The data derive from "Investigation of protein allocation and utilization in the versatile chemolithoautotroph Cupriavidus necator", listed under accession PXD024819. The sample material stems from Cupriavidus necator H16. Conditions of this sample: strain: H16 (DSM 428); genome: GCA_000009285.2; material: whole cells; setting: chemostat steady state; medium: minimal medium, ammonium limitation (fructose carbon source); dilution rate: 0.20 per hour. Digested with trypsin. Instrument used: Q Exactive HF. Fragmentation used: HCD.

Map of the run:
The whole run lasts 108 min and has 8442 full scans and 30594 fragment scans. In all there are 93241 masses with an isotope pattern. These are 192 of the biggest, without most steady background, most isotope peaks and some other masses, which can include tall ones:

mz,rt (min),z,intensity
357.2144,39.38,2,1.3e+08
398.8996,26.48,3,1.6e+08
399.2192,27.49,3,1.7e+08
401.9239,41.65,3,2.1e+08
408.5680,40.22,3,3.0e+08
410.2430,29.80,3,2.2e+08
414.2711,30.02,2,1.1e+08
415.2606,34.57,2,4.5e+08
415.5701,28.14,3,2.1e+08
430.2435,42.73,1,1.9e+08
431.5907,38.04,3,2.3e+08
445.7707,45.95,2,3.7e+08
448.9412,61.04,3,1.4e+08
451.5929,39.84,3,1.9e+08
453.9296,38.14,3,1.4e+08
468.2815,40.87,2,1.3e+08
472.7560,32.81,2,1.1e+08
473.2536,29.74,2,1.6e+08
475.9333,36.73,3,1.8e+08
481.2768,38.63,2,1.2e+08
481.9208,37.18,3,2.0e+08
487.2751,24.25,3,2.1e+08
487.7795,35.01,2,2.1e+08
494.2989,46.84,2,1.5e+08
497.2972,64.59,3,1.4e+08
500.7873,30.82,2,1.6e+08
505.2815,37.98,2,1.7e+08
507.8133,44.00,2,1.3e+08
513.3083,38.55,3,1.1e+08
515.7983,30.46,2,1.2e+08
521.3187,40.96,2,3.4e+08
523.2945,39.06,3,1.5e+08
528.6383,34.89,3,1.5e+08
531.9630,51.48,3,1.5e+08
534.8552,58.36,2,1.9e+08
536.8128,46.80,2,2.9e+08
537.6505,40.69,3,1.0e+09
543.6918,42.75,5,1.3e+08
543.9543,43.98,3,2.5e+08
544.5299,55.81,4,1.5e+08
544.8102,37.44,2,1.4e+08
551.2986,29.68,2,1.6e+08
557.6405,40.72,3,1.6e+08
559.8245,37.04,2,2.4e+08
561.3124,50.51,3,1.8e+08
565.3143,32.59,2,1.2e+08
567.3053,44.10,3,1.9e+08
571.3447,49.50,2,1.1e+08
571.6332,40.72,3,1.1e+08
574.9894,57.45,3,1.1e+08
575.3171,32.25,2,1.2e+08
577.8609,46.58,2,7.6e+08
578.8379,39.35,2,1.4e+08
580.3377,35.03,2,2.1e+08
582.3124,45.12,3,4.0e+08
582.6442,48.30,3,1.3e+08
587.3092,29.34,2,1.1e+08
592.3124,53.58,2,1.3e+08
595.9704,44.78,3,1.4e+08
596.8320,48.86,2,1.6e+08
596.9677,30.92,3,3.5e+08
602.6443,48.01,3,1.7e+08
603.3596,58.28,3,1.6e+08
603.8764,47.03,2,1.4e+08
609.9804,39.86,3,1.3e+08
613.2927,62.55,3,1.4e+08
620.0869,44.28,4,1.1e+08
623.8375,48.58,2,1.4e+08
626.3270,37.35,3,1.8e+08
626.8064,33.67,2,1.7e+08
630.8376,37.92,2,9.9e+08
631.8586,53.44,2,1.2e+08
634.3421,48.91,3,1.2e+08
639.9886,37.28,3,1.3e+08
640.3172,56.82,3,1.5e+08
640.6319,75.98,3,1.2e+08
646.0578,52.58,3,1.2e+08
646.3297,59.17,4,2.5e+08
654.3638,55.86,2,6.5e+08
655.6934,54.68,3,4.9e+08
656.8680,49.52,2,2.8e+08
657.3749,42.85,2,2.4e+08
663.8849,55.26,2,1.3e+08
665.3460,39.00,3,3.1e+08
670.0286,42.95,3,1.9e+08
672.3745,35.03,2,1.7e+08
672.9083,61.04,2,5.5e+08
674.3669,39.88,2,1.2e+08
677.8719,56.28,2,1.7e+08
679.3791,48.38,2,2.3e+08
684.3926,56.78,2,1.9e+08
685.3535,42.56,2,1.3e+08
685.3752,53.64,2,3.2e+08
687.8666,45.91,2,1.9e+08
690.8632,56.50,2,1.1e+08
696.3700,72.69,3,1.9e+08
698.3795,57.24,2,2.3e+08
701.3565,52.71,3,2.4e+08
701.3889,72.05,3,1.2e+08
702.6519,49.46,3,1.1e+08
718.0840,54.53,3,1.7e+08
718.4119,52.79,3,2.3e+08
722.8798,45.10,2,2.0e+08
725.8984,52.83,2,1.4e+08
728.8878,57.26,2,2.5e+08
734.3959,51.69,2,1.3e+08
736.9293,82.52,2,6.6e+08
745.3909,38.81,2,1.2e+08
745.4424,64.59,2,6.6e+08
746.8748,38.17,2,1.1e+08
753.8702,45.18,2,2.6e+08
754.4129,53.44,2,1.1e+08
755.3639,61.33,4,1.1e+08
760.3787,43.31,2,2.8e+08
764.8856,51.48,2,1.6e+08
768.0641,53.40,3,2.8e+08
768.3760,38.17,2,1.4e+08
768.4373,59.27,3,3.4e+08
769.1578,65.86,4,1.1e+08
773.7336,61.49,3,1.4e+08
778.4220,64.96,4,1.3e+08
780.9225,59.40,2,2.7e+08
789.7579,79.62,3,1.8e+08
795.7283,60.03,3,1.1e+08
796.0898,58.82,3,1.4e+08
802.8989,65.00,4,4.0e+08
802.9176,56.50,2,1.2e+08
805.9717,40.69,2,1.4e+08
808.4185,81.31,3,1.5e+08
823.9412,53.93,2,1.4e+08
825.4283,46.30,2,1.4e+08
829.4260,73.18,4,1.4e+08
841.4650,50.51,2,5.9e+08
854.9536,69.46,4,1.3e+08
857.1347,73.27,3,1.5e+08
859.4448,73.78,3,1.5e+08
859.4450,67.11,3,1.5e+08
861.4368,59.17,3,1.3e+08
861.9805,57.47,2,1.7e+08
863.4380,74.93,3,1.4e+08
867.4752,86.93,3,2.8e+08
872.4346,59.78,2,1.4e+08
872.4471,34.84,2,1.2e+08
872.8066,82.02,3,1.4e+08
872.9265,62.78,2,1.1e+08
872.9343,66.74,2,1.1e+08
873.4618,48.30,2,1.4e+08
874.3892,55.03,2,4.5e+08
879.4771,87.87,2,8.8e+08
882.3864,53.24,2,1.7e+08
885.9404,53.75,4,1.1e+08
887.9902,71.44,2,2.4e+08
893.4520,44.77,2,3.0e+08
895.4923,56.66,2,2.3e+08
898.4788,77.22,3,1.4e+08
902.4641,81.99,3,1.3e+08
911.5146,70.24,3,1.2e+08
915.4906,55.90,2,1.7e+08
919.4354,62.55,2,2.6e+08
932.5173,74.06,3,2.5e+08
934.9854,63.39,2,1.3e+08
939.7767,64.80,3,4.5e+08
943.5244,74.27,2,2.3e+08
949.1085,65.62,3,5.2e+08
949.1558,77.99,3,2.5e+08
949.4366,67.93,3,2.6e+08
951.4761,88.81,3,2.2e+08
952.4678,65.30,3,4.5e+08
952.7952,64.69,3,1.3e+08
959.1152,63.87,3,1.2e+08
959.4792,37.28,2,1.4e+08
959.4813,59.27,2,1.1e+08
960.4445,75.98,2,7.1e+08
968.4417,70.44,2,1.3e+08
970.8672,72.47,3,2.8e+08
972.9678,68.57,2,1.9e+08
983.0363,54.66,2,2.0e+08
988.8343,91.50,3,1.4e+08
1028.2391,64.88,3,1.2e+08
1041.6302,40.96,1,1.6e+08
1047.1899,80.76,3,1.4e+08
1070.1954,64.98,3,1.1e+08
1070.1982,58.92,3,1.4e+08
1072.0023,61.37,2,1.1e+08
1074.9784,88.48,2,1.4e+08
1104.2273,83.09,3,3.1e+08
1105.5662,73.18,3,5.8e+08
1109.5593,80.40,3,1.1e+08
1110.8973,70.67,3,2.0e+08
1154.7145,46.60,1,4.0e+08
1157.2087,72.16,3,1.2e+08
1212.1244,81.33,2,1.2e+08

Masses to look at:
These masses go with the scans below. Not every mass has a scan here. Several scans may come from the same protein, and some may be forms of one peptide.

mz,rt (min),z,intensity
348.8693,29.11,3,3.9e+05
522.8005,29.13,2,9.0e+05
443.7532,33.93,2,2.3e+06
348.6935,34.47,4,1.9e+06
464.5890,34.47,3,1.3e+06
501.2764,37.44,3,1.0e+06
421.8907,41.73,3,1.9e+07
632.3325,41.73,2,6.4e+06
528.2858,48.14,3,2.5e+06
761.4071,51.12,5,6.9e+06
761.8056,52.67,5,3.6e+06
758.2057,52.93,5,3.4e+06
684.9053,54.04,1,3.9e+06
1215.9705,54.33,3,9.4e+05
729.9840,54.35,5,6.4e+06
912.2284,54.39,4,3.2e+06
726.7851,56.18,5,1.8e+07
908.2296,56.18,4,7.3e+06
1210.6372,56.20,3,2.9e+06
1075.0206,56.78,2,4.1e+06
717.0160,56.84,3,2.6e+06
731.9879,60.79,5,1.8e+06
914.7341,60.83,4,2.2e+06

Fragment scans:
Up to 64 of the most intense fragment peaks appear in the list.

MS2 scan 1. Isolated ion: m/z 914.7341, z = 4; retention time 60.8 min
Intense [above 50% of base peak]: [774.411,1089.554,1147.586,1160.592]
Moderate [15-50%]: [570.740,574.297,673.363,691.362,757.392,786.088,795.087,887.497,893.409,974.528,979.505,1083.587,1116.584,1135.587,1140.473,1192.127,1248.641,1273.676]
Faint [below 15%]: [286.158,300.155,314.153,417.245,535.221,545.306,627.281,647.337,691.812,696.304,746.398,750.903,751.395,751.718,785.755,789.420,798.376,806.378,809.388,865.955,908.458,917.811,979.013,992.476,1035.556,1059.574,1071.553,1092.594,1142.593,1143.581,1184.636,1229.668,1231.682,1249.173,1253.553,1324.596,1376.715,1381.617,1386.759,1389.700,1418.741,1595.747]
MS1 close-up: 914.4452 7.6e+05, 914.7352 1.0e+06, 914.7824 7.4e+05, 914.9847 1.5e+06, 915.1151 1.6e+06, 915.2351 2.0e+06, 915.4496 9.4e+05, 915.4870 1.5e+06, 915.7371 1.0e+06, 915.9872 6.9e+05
Call: [Delta:H(2)C(2)]-MGVPVHVNIEEIRKPETDAQLIADSITQQLER 30%
Protein: Small ribosomal subunit protein uS3 (rpsC, Q0K625), if the peptide is right
Peaks accounted for: 1160.592 (y10+), 774.411 (y6+), 1089.554 (y9+), 974.528 (y8+), 1273.676 (y11+), 795.087 (b21+++), 887.497 (y7+), 757.392 (b20+++), 673.363 (y5+), 1192.127 (b21++), 1135.587 (b20++), 314.153 (b3+), 300.155 (int(IAD)), 1071.553 (b19++), 545.306 (y4+), 1386.759 (y12+), 647.337 (b6+), 286.158 (a3+), 417.245 (y3+), 750.903 (b13++), 746.398 (b7+)

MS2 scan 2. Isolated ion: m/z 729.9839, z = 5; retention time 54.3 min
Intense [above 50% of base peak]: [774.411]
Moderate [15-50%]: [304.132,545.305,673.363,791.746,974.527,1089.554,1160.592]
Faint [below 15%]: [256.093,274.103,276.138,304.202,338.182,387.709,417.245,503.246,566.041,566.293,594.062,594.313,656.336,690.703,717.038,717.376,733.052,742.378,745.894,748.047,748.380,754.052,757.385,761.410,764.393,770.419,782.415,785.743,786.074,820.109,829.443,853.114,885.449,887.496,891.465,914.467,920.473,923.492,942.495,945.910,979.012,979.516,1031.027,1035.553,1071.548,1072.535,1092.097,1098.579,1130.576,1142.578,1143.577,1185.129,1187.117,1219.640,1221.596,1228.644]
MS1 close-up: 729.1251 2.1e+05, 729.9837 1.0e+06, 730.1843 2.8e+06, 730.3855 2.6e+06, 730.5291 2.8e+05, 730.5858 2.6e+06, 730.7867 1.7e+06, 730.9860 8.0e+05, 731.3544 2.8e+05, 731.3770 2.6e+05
Call: M[Oxidation]GVPVHVNIEEIRKPETDAQLIADSITQQLER 90%
Protein: Small ribosomal subunit protein uS3 (rpsC, Q0K625)
Peaks accounted for: 774.411 (y6+), 304.132 (b3+), 673.363 (y5+), 791.746 (b21+++), 1160.592 (y10+), 545.305 (y4+), 1089.554 (y9+), 974.527 (y8+), 887.496 (y7+), 417.245 (y3+), 754.052 (b20+++), 891.465 (b24+++), 276.138 (a3+), 914.467 (b16-NH3++), 387.709 (y6++), 1130.576 (b20++), 829.443 (b22+++), 1187.117 (b21++), 757.385 (y6-NH3+), 1143.577 (y10-H2O+ isotope), 1142.578 (y10-H2O+), 656.336 (y5-NH3+), 920.473 (b25+++), 745.894 (b13++), 1221.596 (b11+), 274.103 (int(ADS)), 1071.548 (y9-H2O+), 256.093 (int(ADS-H2O)), 853.114 (b23+++), 1031.027 (b18++), 1072.535 (y9-NH3+)

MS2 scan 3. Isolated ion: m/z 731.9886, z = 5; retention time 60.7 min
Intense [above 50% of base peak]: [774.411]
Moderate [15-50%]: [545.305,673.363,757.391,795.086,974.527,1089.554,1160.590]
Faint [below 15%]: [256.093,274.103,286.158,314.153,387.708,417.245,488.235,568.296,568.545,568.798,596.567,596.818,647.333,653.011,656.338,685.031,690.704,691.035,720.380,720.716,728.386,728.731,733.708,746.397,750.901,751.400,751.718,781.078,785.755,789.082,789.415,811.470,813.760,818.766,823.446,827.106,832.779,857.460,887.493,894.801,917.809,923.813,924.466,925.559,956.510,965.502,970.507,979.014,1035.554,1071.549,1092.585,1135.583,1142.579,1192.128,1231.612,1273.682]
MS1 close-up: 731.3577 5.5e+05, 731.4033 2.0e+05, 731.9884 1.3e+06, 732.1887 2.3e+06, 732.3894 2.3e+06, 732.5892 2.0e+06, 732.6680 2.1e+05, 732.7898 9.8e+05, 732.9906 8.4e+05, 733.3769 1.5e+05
Relative to scan 2, this peptide measures about 10.02 Da heavier. Shared peaks include that scan's y4+, y5+, y6+, y6++, y7+, y8+, y9+ and y10+. Shifted by that mass, divided by the ion's charge: scan 2's b3+ to 314.153, b11+ to 1231.612, b13++ to 750.901, b20++ to 1135.583, b20+++ to 757.391.
Call: [Delta:H(2)C(2)]-MGVPVHVNIEEIRKPETDAQLIADSITQQLER 85%
Protein: Small ribosomal subunit protein uS3 (rpsC, Q0K625)
Peaks accounted for: 774.411 (y6+), 673.363 (y5+), 1160.590 (y10+), 795.086 (b21+++), 1089.554 (y9+), 757.391 (b20+++), 545.305 (y4+), 974.527 (y8+), 887.493 (y7+), 417.245 (y3+), 314.153 (b3+), 1192.128 (b21++), 894.801 (b24+++), 387.708 (y6++), 286.158 (a3+), 1135.583 (b20++), 751.400 (b13++ isotope), 1071.549 (b19++), 1142.579 (y10-H2O+), 832.779 (b22+++), 923.813 (b25+++), 656.338 (y5-NH3+), 750.901 (b13++), 256.093 (int(ADS-H2O)), 647.333 (b6+), 274.103 (int(ADS)), 1273.682 (y11+), 746.397 (b7+), 1231.612 (b11+), 728.386 (precursor-H2O^5), 956.510 (b9-NH3+)

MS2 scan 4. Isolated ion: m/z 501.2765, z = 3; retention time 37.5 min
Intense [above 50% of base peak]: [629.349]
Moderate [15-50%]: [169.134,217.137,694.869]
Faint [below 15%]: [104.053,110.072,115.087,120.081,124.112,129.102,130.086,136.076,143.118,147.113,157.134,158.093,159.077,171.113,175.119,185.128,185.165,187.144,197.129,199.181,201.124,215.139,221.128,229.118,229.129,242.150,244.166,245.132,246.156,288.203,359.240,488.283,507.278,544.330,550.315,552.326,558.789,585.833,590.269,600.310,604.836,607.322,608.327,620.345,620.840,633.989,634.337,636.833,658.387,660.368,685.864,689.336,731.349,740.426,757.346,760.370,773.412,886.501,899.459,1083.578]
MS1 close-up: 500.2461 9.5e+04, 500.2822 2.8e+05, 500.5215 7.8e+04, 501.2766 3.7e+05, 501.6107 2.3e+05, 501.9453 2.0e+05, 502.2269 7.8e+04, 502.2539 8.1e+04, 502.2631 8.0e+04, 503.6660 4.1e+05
Call: IMSAGRLN[Deamidated]GIEIAR 99%
Protein: Small ribosomal subunit protein uS3 (rpsC, Q0K625)
Peaks accounted for: 629.349 (y12++), 694.869 (y13++), 217.137 (a2+), 175.119 (y1+), 685.864 (y13-H2O++), 585.833 (y11++), 658.387 (y6+), 143.118 (int(GI-CO)), 245.132 (b2+), 550.315 (y10++), 171.113 (int(GI)), 620.840 (y12-NH3++), 104.053 (imm M), 359.240 (y3+), 886.501 (y8+), 773.412 (y7+), 620.345 (y12-H2O++), 488.283 (y4+), 201.124 (int(LN[Deamidated]-CO)), 157.134 (int(IA-CO)), 158.093 (y1-NH3+), 159.077 (int(SA)), 229.129 (y2-NH3+), 246.156 (y2+), 185.128 (int(IA)), 229.118 (int(LN[Deamidated]))

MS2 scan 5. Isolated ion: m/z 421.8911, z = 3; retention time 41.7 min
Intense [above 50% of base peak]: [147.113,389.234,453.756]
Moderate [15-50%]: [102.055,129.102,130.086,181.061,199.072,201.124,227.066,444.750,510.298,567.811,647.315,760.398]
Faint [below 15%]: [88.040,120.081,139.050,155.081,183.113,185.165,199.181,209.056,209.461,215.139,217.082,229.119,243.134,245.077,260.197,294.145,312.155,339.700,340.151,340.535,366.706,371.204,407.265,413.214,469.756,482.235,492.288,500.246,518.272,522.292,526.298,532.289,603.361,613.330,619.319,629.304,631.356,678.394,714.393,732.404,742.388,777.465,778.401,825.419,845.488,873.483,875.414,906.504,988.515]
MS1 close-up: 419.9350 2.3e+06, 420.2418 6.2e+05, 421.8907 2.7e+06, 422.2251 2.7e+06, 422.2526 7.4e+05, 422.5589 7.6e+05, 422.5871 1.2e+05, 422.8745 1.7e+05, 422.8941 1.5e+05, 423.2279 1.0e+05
Call: EDIEVRDFLK 99%
Protein: Small ribosomal subunit protein uS3 (rpsC, Q0K625)
Peaks accounted for: 453.756 (y7++), 147.113 (y1+), 389.234 (y6++), 130.086 (y1-NH3+), 129.102 (y1-H2O+), 444.750 (y7-H2O++), 510.298 (y8++), 102.055 (a1+), 201.124 (int(DI-CO)), 227.066 (b2-H2O+), 567.811 (y9++), 407.265 (y3+), 500.246 (int(EVRD)), 120.081 (imm F), 339.700 (y5++), 260.197 (y2+), 906.504 (y7+), 243.134 (int(IE)), 518.272 (int(VRDF)), 340.151 (b3-H2O+), 215.139 (int(IE-CO)), 88.040 (imm D), 371.204 (int(VRD)), 340.535 (y8+++), 245.077 (b2+), 217.082 (a2+), 777.465 (y6+), 229.119 (int(DI)), 678.394 (y5+), 532.289 (int(RDFL)), 522.292 (y4+)

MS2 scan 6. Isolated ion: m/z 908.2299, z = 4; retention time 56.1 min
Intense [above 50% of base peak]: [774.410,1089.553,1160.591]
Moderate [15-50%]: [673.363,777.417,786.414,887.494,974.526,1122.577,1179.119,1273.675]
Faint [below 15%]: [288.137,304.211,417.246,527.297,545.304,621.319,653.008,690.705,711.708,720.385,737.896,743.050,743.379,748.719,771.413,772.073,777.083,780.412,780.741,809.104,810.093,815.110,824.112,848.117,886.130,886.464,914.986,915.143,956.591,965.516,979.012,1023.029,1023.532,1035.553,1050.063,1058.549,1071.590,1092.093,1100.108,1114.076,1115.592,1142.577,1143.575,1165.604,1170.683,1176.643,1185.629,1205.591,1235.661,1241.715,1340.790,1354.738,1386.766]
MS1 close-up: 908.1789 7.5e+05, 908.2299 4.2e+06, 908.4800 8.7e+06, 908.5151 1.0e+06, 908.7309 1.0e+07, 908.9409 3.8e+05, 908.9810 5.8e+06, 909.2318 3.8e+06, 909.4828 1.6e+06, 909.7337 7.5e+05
Compared with scan 2, the neutral mass is about 15.99 Da lighter. Recurring here: scan 2's y3+, y4+, y5+, y6+, y7+, y8+, y9+ and y10+. Moved by the same mass, divided by the ion's charge: scan 2's b3+ to 288.137, b11+ to 1205.591, b13++ to 737.896, b18++ to 1023.029, b20++ to 1122.577.
Call: MGVPVHVNIEEIRKPETDAQLIADSITQQLER 99%
Protein: Small ribosomal subunit protein uS3 (rpsC, Q0K625)
Peaks accounted for: 1160.591 (y10+), 774.410 (y6+), 1089.553 (y9+), 974.526 (y8+), 1273.675 (y11+), 786.414 (b21+++), 1122.577 (b20++), 887.494 (y7+), 1179.119 (b21++), 673.363 (y5+), 748.719 (b20+++), 288.137 (b3+), 545.304 (y4+), 886.464 (b24+++ isotope), 1235.661 (b22++), 1143.575 (y10-NH3+), 1023.532 (b18++ isotope), 417.246 (y3+), 1386.766 (y12+), 1142.577 (y10-H2O+), 1058.549 (b19++), 737.896 (b13++), 914.986 (b16++), 915.143 (b25+++), 886.130 (b24+++), 965.516 (b17++), 1023.029 (b18++), 720.385 (b7+), 1205.591 (b11+), 824.112 (b22+++), 527.297 (y4-H2O+), 621.319 (b6+), 771.413 (y20+++), 809.104 (y21+++)

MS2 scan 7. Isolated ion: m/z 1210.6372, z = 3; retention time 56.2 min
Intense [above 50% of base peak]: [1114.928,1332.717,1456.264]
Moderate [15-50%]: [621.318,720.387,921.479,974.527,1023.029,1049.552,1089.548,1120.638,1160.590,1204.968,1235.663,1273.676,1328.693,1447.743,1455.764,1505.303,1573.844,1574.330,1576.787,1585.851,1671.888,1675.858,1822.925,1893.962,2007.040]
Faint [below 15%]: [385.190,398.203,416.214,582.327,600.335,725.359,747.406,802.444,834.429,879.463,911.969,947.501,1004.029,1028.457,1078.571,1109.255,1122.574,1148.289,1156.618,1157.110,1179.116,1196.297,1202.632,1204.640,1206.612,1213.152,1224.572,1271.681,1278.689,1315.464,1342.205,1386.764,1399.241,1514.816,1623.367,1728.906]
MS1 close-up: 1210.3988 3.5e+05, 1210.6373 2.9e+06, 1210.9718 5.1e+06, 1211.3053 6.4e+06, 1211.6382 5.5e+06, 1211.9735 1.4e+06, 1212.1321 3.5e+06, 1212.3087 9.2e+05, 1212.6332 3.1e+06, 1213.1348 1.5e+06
The same neutral mass as scan 6, in a different charge state and at about the same time. Shared peaks include that scan's b20++, b21++, b22++, y8+, y9+, y10+, y11+ and y12+.
Call: MGVPVHVNIEEIRKPETDAQLIADSITQQLER 99%
Protein: Small ribosomal subunit protein uS3 (rpsC, Q0K625)
Peaks accounted for: 1114.928 (y29+++), 1456.264 (y25++ isotope), 974.527 (y8+), 1505.303 (y26++), 1585.851 (y14+), 1455.764 (y25++), 1160.590 (y10+), 1023.029 (b18++), 1204.968 (precursor-NH3+++), 720.387 (b7+), 621.318 (b6+), 1328.693 (b24++), 1273.676 (y11+), 1049.552 (b19-H2O++), 1235.663 (b22++), 1671.888 (y29++), 1573.844 (y27++), 1089.548 (y9+), 1213.152 (y21++), 1157.110 (y20++ isotope), 947.501 (b9+), 1386.764 (y12+), 1342.205 (y23++), 1204.640 (precursor-H2O+++), 834.429 (b8+), 1623.367 (y28++), 1514.816 (y13+), 1156.618 (y20++), 1122.574 (b20++), 1179.116 (b21++), 385.190 (b4+), 1078.571 (y19++)
Apparently also in the isolation window: GGTTVIAFVEDPDGYKIELIER, 2+, precursor 1211.63. Ions: 416.214 (b5+), 600.335 (b7+), 747.406 (b8+), 1120.638 (y9+), 1332.717 (y11+), 1447.743 (y12+), 1576.787 (y13+), 1675.858 (y14+), 1822.925 (y15+), 1893.962 (y16+), 2007.040 (y17+)

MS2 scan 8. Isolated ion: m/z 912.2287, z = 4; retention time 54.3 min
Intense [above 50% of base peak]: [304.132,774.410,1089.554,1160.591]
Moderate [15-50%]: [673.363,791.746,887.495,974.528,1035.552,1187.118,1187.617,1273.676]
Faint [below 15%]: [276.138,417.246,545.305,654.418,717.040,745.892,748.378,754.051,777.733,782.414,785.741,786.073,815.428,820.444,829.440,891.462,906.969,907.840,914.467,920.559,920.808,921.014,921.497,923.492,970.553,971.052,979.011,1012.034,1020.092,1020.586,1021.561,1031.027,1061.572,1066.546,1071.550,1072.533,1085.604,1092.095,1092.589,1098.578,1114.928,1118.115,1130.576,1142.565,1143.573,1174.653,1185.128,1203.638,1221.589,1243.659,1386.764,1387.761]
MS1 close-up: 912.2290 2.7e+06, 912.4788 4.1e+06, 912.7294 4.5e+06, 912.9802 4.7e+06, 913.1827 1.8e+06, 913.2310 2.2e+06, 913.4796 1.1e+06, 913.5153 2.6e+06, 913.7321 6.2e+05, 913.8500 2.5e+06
The same neutral mass as scan 2, at another charge and at about the same time. Recurring here: that scan's y3+, y4+, y5+, y6+, y7+, y8+, y9+ and y10+.
Call: M[Oxidation]GVPVHVNIEEIRKPETDAQLIADSITQQLER 99%
Protein: Small ribosomal subunit protein uS3 (rpsC, Q0K625)
Peaks accounted for: 1160.591 (y10+), 774.410 (y6+), 1089.554 (y9+), 304.132 (b3+), 1273.676 (y11+), 974.528 (y8+), 1187.617 (b21++ isotope), 791.746 (b21+++), 887.495 (y7+), 673.363 (y5+), 1187.118 (b21++), 1130.576 (b20++), 754.051 (b20+++), 545.305 (y4+), 276.138 (a3+), 1143.573 (y10-NH3+), 1387.761 (y12+ isotope), 1066.546 (b19++), 1386.764 (y12+), 829.440 (b22+++), 417.246 (y3+), 1031.027 (b18++), 891.462 (b24+++), 1114.928 (b30+++), 1243.659 (b22++), 1071.550 (y9-H2O+), 745.892 (b13++), 914.467 (b16-NH3++), 1072.533 (y9-NH3+), 1221.589 (b11+)

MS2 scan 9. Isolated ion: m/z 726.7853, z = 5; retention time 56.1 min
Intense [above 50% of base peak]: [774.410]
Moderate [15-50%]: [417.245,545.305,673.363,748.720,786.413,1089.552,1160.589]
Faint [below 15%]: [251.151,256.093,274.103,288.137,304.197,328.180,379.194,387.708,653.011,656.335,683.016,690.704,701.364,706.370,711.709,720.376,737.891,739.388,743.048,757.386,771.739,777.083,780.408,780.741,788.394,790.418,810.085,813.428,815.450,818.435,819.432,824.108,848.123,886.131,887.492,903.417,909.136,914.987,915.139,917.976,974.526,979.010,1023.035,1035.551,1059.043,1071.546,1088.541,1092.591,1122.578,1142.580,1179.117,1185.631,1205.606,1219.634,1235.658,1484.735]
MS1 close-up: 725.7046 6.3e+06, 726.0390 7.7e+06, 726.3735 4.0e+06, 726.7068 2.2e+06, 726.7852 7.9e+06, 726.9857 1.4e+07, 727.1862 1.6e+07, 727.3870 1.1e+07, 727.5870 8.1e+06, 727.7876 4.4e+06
Same neutral mass as scan 7, in a different charge state and at about the same time. Recurring here: that scan's b18++, b20++, b21++, b22++, y8+, y9+ and y10+.
Call: MGVPVHVNIEEIRKPETDAQLIADSITQQLER 99%
Protein: Small ribosomal subunit protein uS3 (rpsC, Q0K625)
Peaks accounted for: 774.410 (y6+), 673.363 (y5+), 545.305 (y4+), 786.413 (b21+++), 1160.589 (y10+), 1089.552 (y9+), 748.720 (b20+++), 417.245 (y3+), 974.526 (y8+), 887.492 (y7+), 886.131 (b24+++), 824.108 (b22+++), 1122.578 (b20++), 288.137 (b3+), 387.708 (y6++), 656.335 (y5-NH3+), 1179.117 (b21++), 328.180 (y5-H2O++), 915.139 (b25+++), 757.386 (y6-NH3+), 379.194 (y6-NH3++), 256.093 (int(ADS-H2O)), 1023.035 (b18++), 914.987 (b16++), 1142.580 (y10-H2O+), 737.891 (b13++), 274.103 (int(ADS)), 1235.658 (b22++), 1071.546 (y9-H2O+), 1205.606 (b11+)

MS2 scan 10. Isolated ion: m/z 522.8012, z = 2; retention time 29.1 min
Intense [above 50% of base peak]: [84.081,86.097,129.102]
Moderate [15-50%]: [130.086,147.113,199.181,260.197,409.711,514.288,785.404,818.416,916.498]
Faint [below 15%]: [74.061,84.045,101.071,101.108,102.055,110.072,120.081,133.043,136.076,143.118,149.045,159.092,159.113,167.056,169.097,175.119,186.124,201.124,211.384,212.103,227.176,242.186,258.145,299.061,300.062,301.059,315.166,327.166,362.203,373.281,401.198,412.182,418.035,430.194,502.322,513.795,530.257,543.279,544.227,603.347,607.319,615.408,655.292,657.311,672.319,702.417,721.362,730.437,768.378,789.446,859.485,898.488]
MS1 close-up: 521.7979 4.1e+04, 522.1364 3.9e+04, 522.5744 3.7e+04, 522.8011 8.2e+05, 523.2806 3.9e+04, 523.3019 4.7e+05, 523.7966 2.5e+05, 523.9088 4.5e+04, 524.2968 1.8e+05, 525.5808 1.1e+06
Call: KGEDIELLK 99%
Protein: Small ribosomal subunit protein uS3 (rpsC, Q0K625)
Peaks accounted for: 86.097 (imm L/I), 84.081 (imm K-NH3), 129.102 (y1-H2O+), 147.113 (y1+), 514.288 (precursor-NH3++), 916.498 (y8+), 199.181 (int(LL-CO)), 130.086 (y1-NH3+), 785.404 (b7+), 260.197 (y2+), 672.319 (b6+), 373.281 (y3+), 898.488 (b8+), 615.408 (y5+), 101.108 (a1+), 655.292 (b6-NH3+), 430.194 (b4+), 768.378 (b7-NH3+), 84.045 (imm E-H2O), 227.176 (int(LL)), 543.279 (b5+), 169.097 (b2-NH3+), 730.437 (y6+), 859.485 (y7+), 502.322 (y4+), 186.124 (b2+), 102.055 (imm E), 315.166 (b3+), 412.182 (b4-H2O+), 242.186 (y2-H2O+), 513.795 (precursor-H2O++)

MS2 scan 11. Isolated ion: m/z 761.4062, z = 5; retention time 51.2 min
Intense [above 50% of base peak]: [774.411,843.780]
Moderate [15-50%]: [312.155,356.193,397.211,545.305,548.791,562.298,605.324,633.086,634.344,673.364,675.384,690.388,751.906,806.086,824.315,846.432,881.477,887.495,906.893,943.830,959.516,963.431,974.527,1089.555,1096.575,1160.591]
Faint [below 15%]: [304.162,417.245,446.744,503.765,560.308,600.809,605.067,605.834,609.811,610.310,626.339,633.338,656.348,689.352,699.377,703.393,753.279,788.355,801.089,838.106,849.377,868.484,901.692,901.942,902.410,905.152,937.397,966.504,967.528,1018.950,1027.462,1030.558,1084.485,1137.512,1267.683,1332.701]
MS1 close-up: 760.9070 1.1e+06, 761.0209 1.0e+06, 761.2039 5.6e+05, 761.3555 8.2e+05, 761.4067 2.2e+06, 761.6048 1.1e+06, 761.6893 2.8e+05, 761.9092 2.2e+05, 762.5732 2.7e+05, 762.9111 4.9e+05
Call: RM[Oxidation]GVPVHVNIEEIRKPETDAQLIADSITQQLER as its M+1 isotope 98%
Protein: Small ribosomal subunit protein uS3 (rpsC, Q0K625)
Peaks accounted for: 774.411 (y6+), 843.780 (b22+++), 1160.591 (y10+), 806.086 (b21+++), 1089.555 (y9+), 673.364 (y5+), 974.527 (y8+), 881.477 (b23+++), 545.305 (y4+), 397.211 (b7++), 887.495 (y7+), 304.162 (y2+), 446.744 (b8++), 689.352 (b12++), 417.245 (y3+), 905.152 (b24+++), 560.308 (b10++), 503.765 (b9++)

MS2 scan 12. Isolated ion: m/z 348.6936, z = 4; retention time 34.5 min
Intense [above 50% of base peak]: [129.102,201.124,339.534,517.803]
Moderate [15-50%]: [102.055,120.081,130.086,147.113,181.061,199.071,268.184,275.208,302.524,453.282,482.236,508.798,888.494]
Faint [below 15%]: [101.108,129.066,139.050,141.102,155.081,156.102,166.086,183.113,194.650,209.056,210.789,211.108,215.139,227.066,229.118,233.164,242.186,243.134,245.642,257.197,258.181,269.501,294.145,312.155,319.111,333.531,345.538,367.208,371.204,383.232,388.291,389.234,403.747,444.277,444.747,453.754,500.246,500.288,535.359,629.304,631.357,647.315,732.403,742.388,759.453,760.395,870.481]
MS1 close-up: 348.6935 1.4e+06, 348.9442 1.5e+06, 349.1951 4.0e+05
Compared with scan 5, the neutral mass is about 128.09 Da heavier. Recurring here: that scan's y1+. Moved by the same mass, divided by the ion's charge: scan 5's y2+ to 388.291 (y3+ here), y3+ to 535.359 (y4+ here), y5++ to 403.747 (y6++ here), y6++ to 453.282 (y7++ here), y7++ to 517.803 (y8++ here).
Call: EDIEVRDFLKK 99%
Protein: Small ribosomal subunit protein uS3 (rpsC, Q0K625)
Peaks accounted for: 517.803 (y8++), 129.102 (y1-H2O+), 201.124 (int(DI-CO)), 120.081 (imm F), 453.282 (y7++), 147.113 (y1+), 268.184 (y4++), 302.524 (y7+++), 508.798 (y8-H2O++), 130.086 (y1-NH3+), 275.208 (y2+), 102.055 (a1+), 227.066 (b2-H2O+), 388.291 (y3+), 345.538 (y8+++), 500.246 (int(EVRD)), 383.232 (y9+++), 371.204 (int(VRD)), 403.747 (y6++), 215.139 (int(IE-CO)), 242.186 (int(LK)), 258.181 (y2-NH3+), 229.118 (int(DI)), 535.359 (y4+), 257.197 (y2-H2O+), 444.277 (y7-H2O++), 243.134 (int(IE)), 194.650 (y3++), 269.501 (y6+++), 101.108 (imm K)

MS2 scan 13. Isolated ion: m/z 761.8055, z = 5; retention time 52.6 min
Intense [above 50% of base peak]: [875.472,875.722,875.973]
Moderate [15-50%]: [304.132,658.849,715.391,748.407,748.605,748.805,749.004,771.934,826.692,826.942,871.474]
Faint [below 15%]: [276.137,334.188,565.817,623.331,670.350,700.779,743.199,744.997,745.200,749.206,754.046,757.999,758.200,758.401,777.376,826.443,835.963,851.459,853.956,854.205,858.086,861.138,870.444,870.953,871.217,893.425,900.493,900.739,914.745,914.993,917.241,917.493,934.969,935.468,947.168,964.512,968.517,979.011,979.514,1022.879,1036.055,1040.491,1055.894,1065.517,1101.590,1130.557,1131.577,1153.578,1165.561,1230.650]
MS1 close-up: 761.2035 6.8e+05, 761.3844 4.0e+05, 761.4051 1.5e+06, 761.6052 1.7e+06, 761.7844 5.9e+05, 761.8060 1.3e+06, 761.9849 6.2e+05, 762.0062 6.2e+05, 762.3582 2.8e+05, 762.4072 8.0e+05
Call: M[Oxidation]GVPVHVNIEEIRKPETDAQLIADSITQQLERR as its M+3 isotope 90%
Protein: Small ribosomal subunit protein uS3 (rpsC, Q0K625)
Peaks accounted for: 715.391 (y12++), 304.132 (b3+), 658.849 (y11++), 748.605 (precursor-CH4SO^5 isotope), 748.805 (precursor-CH4SO^5 2nd isotope), 771.934 (y13++), 749.004 (precursor-CH4SO^5 3rd isotope), 871.474 (y15++), 748.407 (precursor-CH4SO^5), 1022.879 (y26+++), 565.817 (y9++), 623.331 (y10++), 276.137 (a3+), 1055.894 (y27+++), 947.168 (y24+++), 979.514 (y17++), 835.963 (y14++), 964.512 (b17-H2O++), 754.046 (b20+++), 1101.590 (y28+++), 334.188 (int(PVH)), 861.138 (y22+++)

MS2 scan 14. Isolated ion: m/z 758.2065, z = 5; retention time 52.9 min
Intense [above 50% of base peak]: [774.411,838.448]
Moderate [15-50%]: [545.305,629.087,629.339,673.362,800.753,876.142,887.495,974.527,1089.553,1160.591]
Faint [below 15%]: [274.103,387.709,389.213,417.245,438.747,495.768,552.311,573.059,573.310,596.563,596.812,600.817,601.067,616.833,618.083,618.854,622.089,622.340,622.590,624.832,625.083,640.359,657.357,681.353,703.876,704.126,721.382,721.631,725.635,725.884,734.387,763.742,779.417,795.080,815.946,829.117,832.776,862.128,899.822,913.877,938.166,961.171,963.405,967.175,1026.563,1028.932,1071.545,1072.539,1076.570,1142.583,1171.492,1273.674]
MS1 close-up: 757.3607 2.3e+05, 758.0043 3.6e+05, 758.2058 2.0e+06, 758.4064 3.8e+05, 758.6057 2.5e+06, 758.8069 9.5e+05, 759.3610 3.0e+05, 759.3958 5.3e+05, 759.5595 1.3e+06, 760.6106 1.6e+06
Call: RMGVPVHVNIEEIRKPETDAQLIADSITQQLER as its M+1 isotope 99%
Protein: Small ribosomal subunit protein uS3 (rpsC, Q0K625)
Peaks accounted for: 774.411 (y6+), 838.448 (b22+++), 1160.591 (y10+), 800.753 (b21+++), 1089.553 (y9+), 673.362 (y5+), 974.527 (y8+), 545.305 (y4+), 887.495 (y7+), 876.142 (b23+++), 389.213 (b7++), 417.245 (y3+), 681.353 (b12++), 938.166 (b25+++), 495.768 (b9++), 1273.674 (y11+), 552.311 (b10++), 640.359 (b6+), 967.175 (b26+++), 1142.583 (y10-H2O+), 438.747 (b8++), 616.833 (b11++), 274.103 (int(ADS)), 899.822 (b24+++), 734.387 (b19+++), 387.709 (y6++), 1071.545 (y9-H2O+), 815.946 (b14++)

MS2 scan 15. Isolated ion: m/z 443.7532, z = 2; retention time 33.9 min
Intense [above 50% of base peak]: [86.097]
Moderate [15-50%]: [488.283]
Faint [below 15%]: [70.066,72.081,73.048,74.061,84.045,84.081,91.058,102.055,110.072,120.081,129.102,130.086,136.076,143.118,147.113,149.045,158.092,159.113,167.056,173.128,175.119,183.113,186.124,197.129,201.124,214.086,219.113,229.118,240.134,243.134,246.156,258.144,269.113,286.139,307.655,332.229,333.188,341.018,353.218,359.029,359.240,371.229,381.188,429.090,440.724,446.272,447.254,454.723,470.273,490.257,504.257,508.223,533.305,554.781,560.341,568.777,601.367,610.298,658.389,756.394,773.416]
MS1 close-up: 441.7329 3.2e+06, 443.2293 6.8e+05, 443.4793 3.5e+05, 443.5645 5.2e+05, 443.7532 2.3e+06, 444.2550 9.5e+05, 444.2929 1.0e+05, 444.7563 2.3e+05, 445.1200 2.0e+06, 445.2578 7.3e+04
Compared with scan 4, this peptide measures about 615.32 Da lighter. Recurring here: that scan's y1+, y2+, y3+, y4+, y6+ and y7+.
Call: LN[Deamidated]GIEIAR 99%
Protein: Small ribosomal subunit protein uS3 (rpsC, Q0K625)
Peaks accounted for: 86.097 (imm L/I), 488.283 (y4+), 773.416 (y7+), 658.389 (y6+), 175.119 (y1+), 359.240 (y3+), 229.118 (b2+), 102.055 (imm E), 286.139 (b3+), 601.367 (y5+), 84.045 (imm E-H2O), 246.156 (y2+), 258.144 (a3+), 158.092 (y1-NH3+), 269.113 (b3-NH3+), 756.394 (y7-NH3+), 201.124 (a2+), 470.273 (y4-H2O+), 243.134 (int(IE))

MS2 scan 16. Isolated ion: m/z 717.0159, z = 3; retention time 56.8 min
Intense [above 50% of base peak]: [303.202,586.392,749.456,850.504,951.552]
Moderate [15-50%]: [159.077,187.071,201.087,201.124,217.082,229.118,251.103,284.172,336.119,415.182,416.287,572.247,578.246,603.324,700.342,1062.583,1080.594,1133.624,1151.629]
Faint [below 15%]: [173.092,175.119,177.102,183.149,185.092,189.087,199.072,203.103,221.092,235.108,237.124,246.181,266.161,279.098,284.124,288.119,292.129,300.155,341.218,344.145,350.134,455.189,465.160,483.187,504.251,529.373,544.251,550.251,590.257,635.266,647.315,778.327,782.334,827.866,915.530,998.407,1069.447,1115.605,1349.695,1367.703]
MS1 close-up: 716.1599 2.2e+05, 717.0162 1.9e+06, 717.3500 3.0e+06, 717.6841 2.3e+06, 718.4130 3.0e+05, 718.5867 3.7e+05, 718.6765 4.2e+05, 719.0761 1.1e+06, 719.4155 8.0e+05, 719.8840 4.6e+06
Call: ADIDYGFSEAETTYGIIGVK 99%
Protein: Small ribosomal subunit protein uS3 (rpsC, Q0K625)
Peaks accounted for: 749.456 (y7+), 586.392 (y6+), 951.552 (y9+), 850.504 (y8+), 303.202 (y3+), 416.287 (y4+), 1080.594 (y10+), 415.182 (b4+), 187.071 (b2+), 229.118 (int(DI)), 1151.629 (y11+), 201.087 (int(EA)), 217.082 (int(SE)), 1062.583 (y10-H2O+), 336.119 (int(DYG)), 201.124 (int(DI-CO)), 1133.624 (y11-H2O+), 578.246 (b5+), 159.077 (a2+), 251.103 (int(DY-CO)), 279.098 (int(DY)), 782.334 (b7+), 288.119 (int(SEA)), 300.155 (b3+), 635.266 (b6+), 173.092 (int(EA-CO)), 1349.695 (y13-H2O+), 246.181 (y2+), 199.072 (int(SE-H2O)), 344.145 (int(DID)), 529.373 (y5+), 185.092 (int(TT-H2O)), 1367.703 (y13+), 998.407 (b9+), 483.187 (int(DYGF)), 341.218 (int(GIIG)), 203.103 (int(TT)), 1069.447 (b10+), 189.087 (int(SE-CO)), 550.251 (a5+), 292.129 (int(GFS)), 221.092 (int(YG)), 455.189 (int(YGFS)), 235.108 (int(FS))

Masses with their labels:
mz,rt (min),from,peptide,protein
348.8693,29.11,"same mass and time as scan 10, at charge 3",KGEDIELLK,rpsC
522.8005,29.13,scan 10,KGEDIELLK,rpsC
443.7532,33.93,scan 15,LN[Deamidated]GIEIAR,rpsC
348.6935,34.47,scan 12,EDIEVRDFLKK,rpsC
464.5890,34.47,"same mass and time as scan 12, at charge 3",EDIEVRDFLKK,rpsC
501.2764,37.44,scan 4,IMSAGRLN[Deamidated]GIEIAR,rpsC
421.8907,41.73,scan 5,EDIEVRDFLK,rpsC
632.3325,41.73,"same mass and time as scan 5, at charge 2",EDIEVRDFLK,rpsC
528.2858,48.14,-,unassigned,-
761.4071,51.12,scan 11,RM[Oxidation]GVPVHVNIEEIRKPETDAQLIADSITQQLER as its M+1 isotope,rpsC
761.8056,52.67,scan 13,M[Oxidation]GVPVHVNIEEIRKPETDAQLIADSITQQLERR as its M+3 isotope,rpsC
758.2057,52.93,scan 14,RMGVPVHVNIEEIRKPETDAQLIADSITQQLER as its M+1 isotope,rpsC
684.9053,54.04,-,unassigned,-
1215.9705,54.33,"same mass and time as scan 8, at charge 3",M[Oxidation]GVPVHVNIEEIRKPETDAQLIADSITQQLER,rpsC
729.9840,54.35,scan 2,M[Oxidation]GVPVHVNIEEIRKPETDAQLIADSITQQLER,rpsC
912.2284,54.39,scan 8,M[Oxidation]GVPVHVNIEEIRKPETDAQLIADSITQQLER,rpsC
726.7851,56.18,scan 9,MGVPVHVNIEEIRKPETDAQLIADSITQQLER,rpsC
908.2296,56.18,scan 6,MGVPVHVNIEEIRKPETDAQLIADSITQQLER,rpsC
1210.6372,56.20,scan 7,MGVPVHVNIEEIRKPETDAQLIADSITQQLER,rpsC
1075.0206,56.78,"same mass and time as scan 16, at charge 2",ADIDYGFSEAETTYGIIGVK,rpsC
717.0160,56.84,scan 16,ADIDYGFSEAETTYGIIGVK,rpsC
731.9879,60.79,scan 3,[Delta:H(2)C(2)]-MGVPVHVNIEEIRKPETDAQLIADSITQQLER,rpsC
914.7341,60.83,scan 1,[Delta:H(2)C(2)]-MGVPVHVNIEEIRKPETDAQLIADSITQQLER (only a guess),"rpsC, if the peptide is right"

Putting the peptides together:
- Scans 2, 3, 4, 5, 6, 7, 8, 9, 10, 11, 12, 13, 14, 15 and 16: 9 peptides of Small ribosomal subunit protein uS3 (rpsC, Q0K625). These scans cover residues 35-45, 80-88, 94-127, 151-164 and 180-199 of its 265 residues. Scan 1 may belong here too.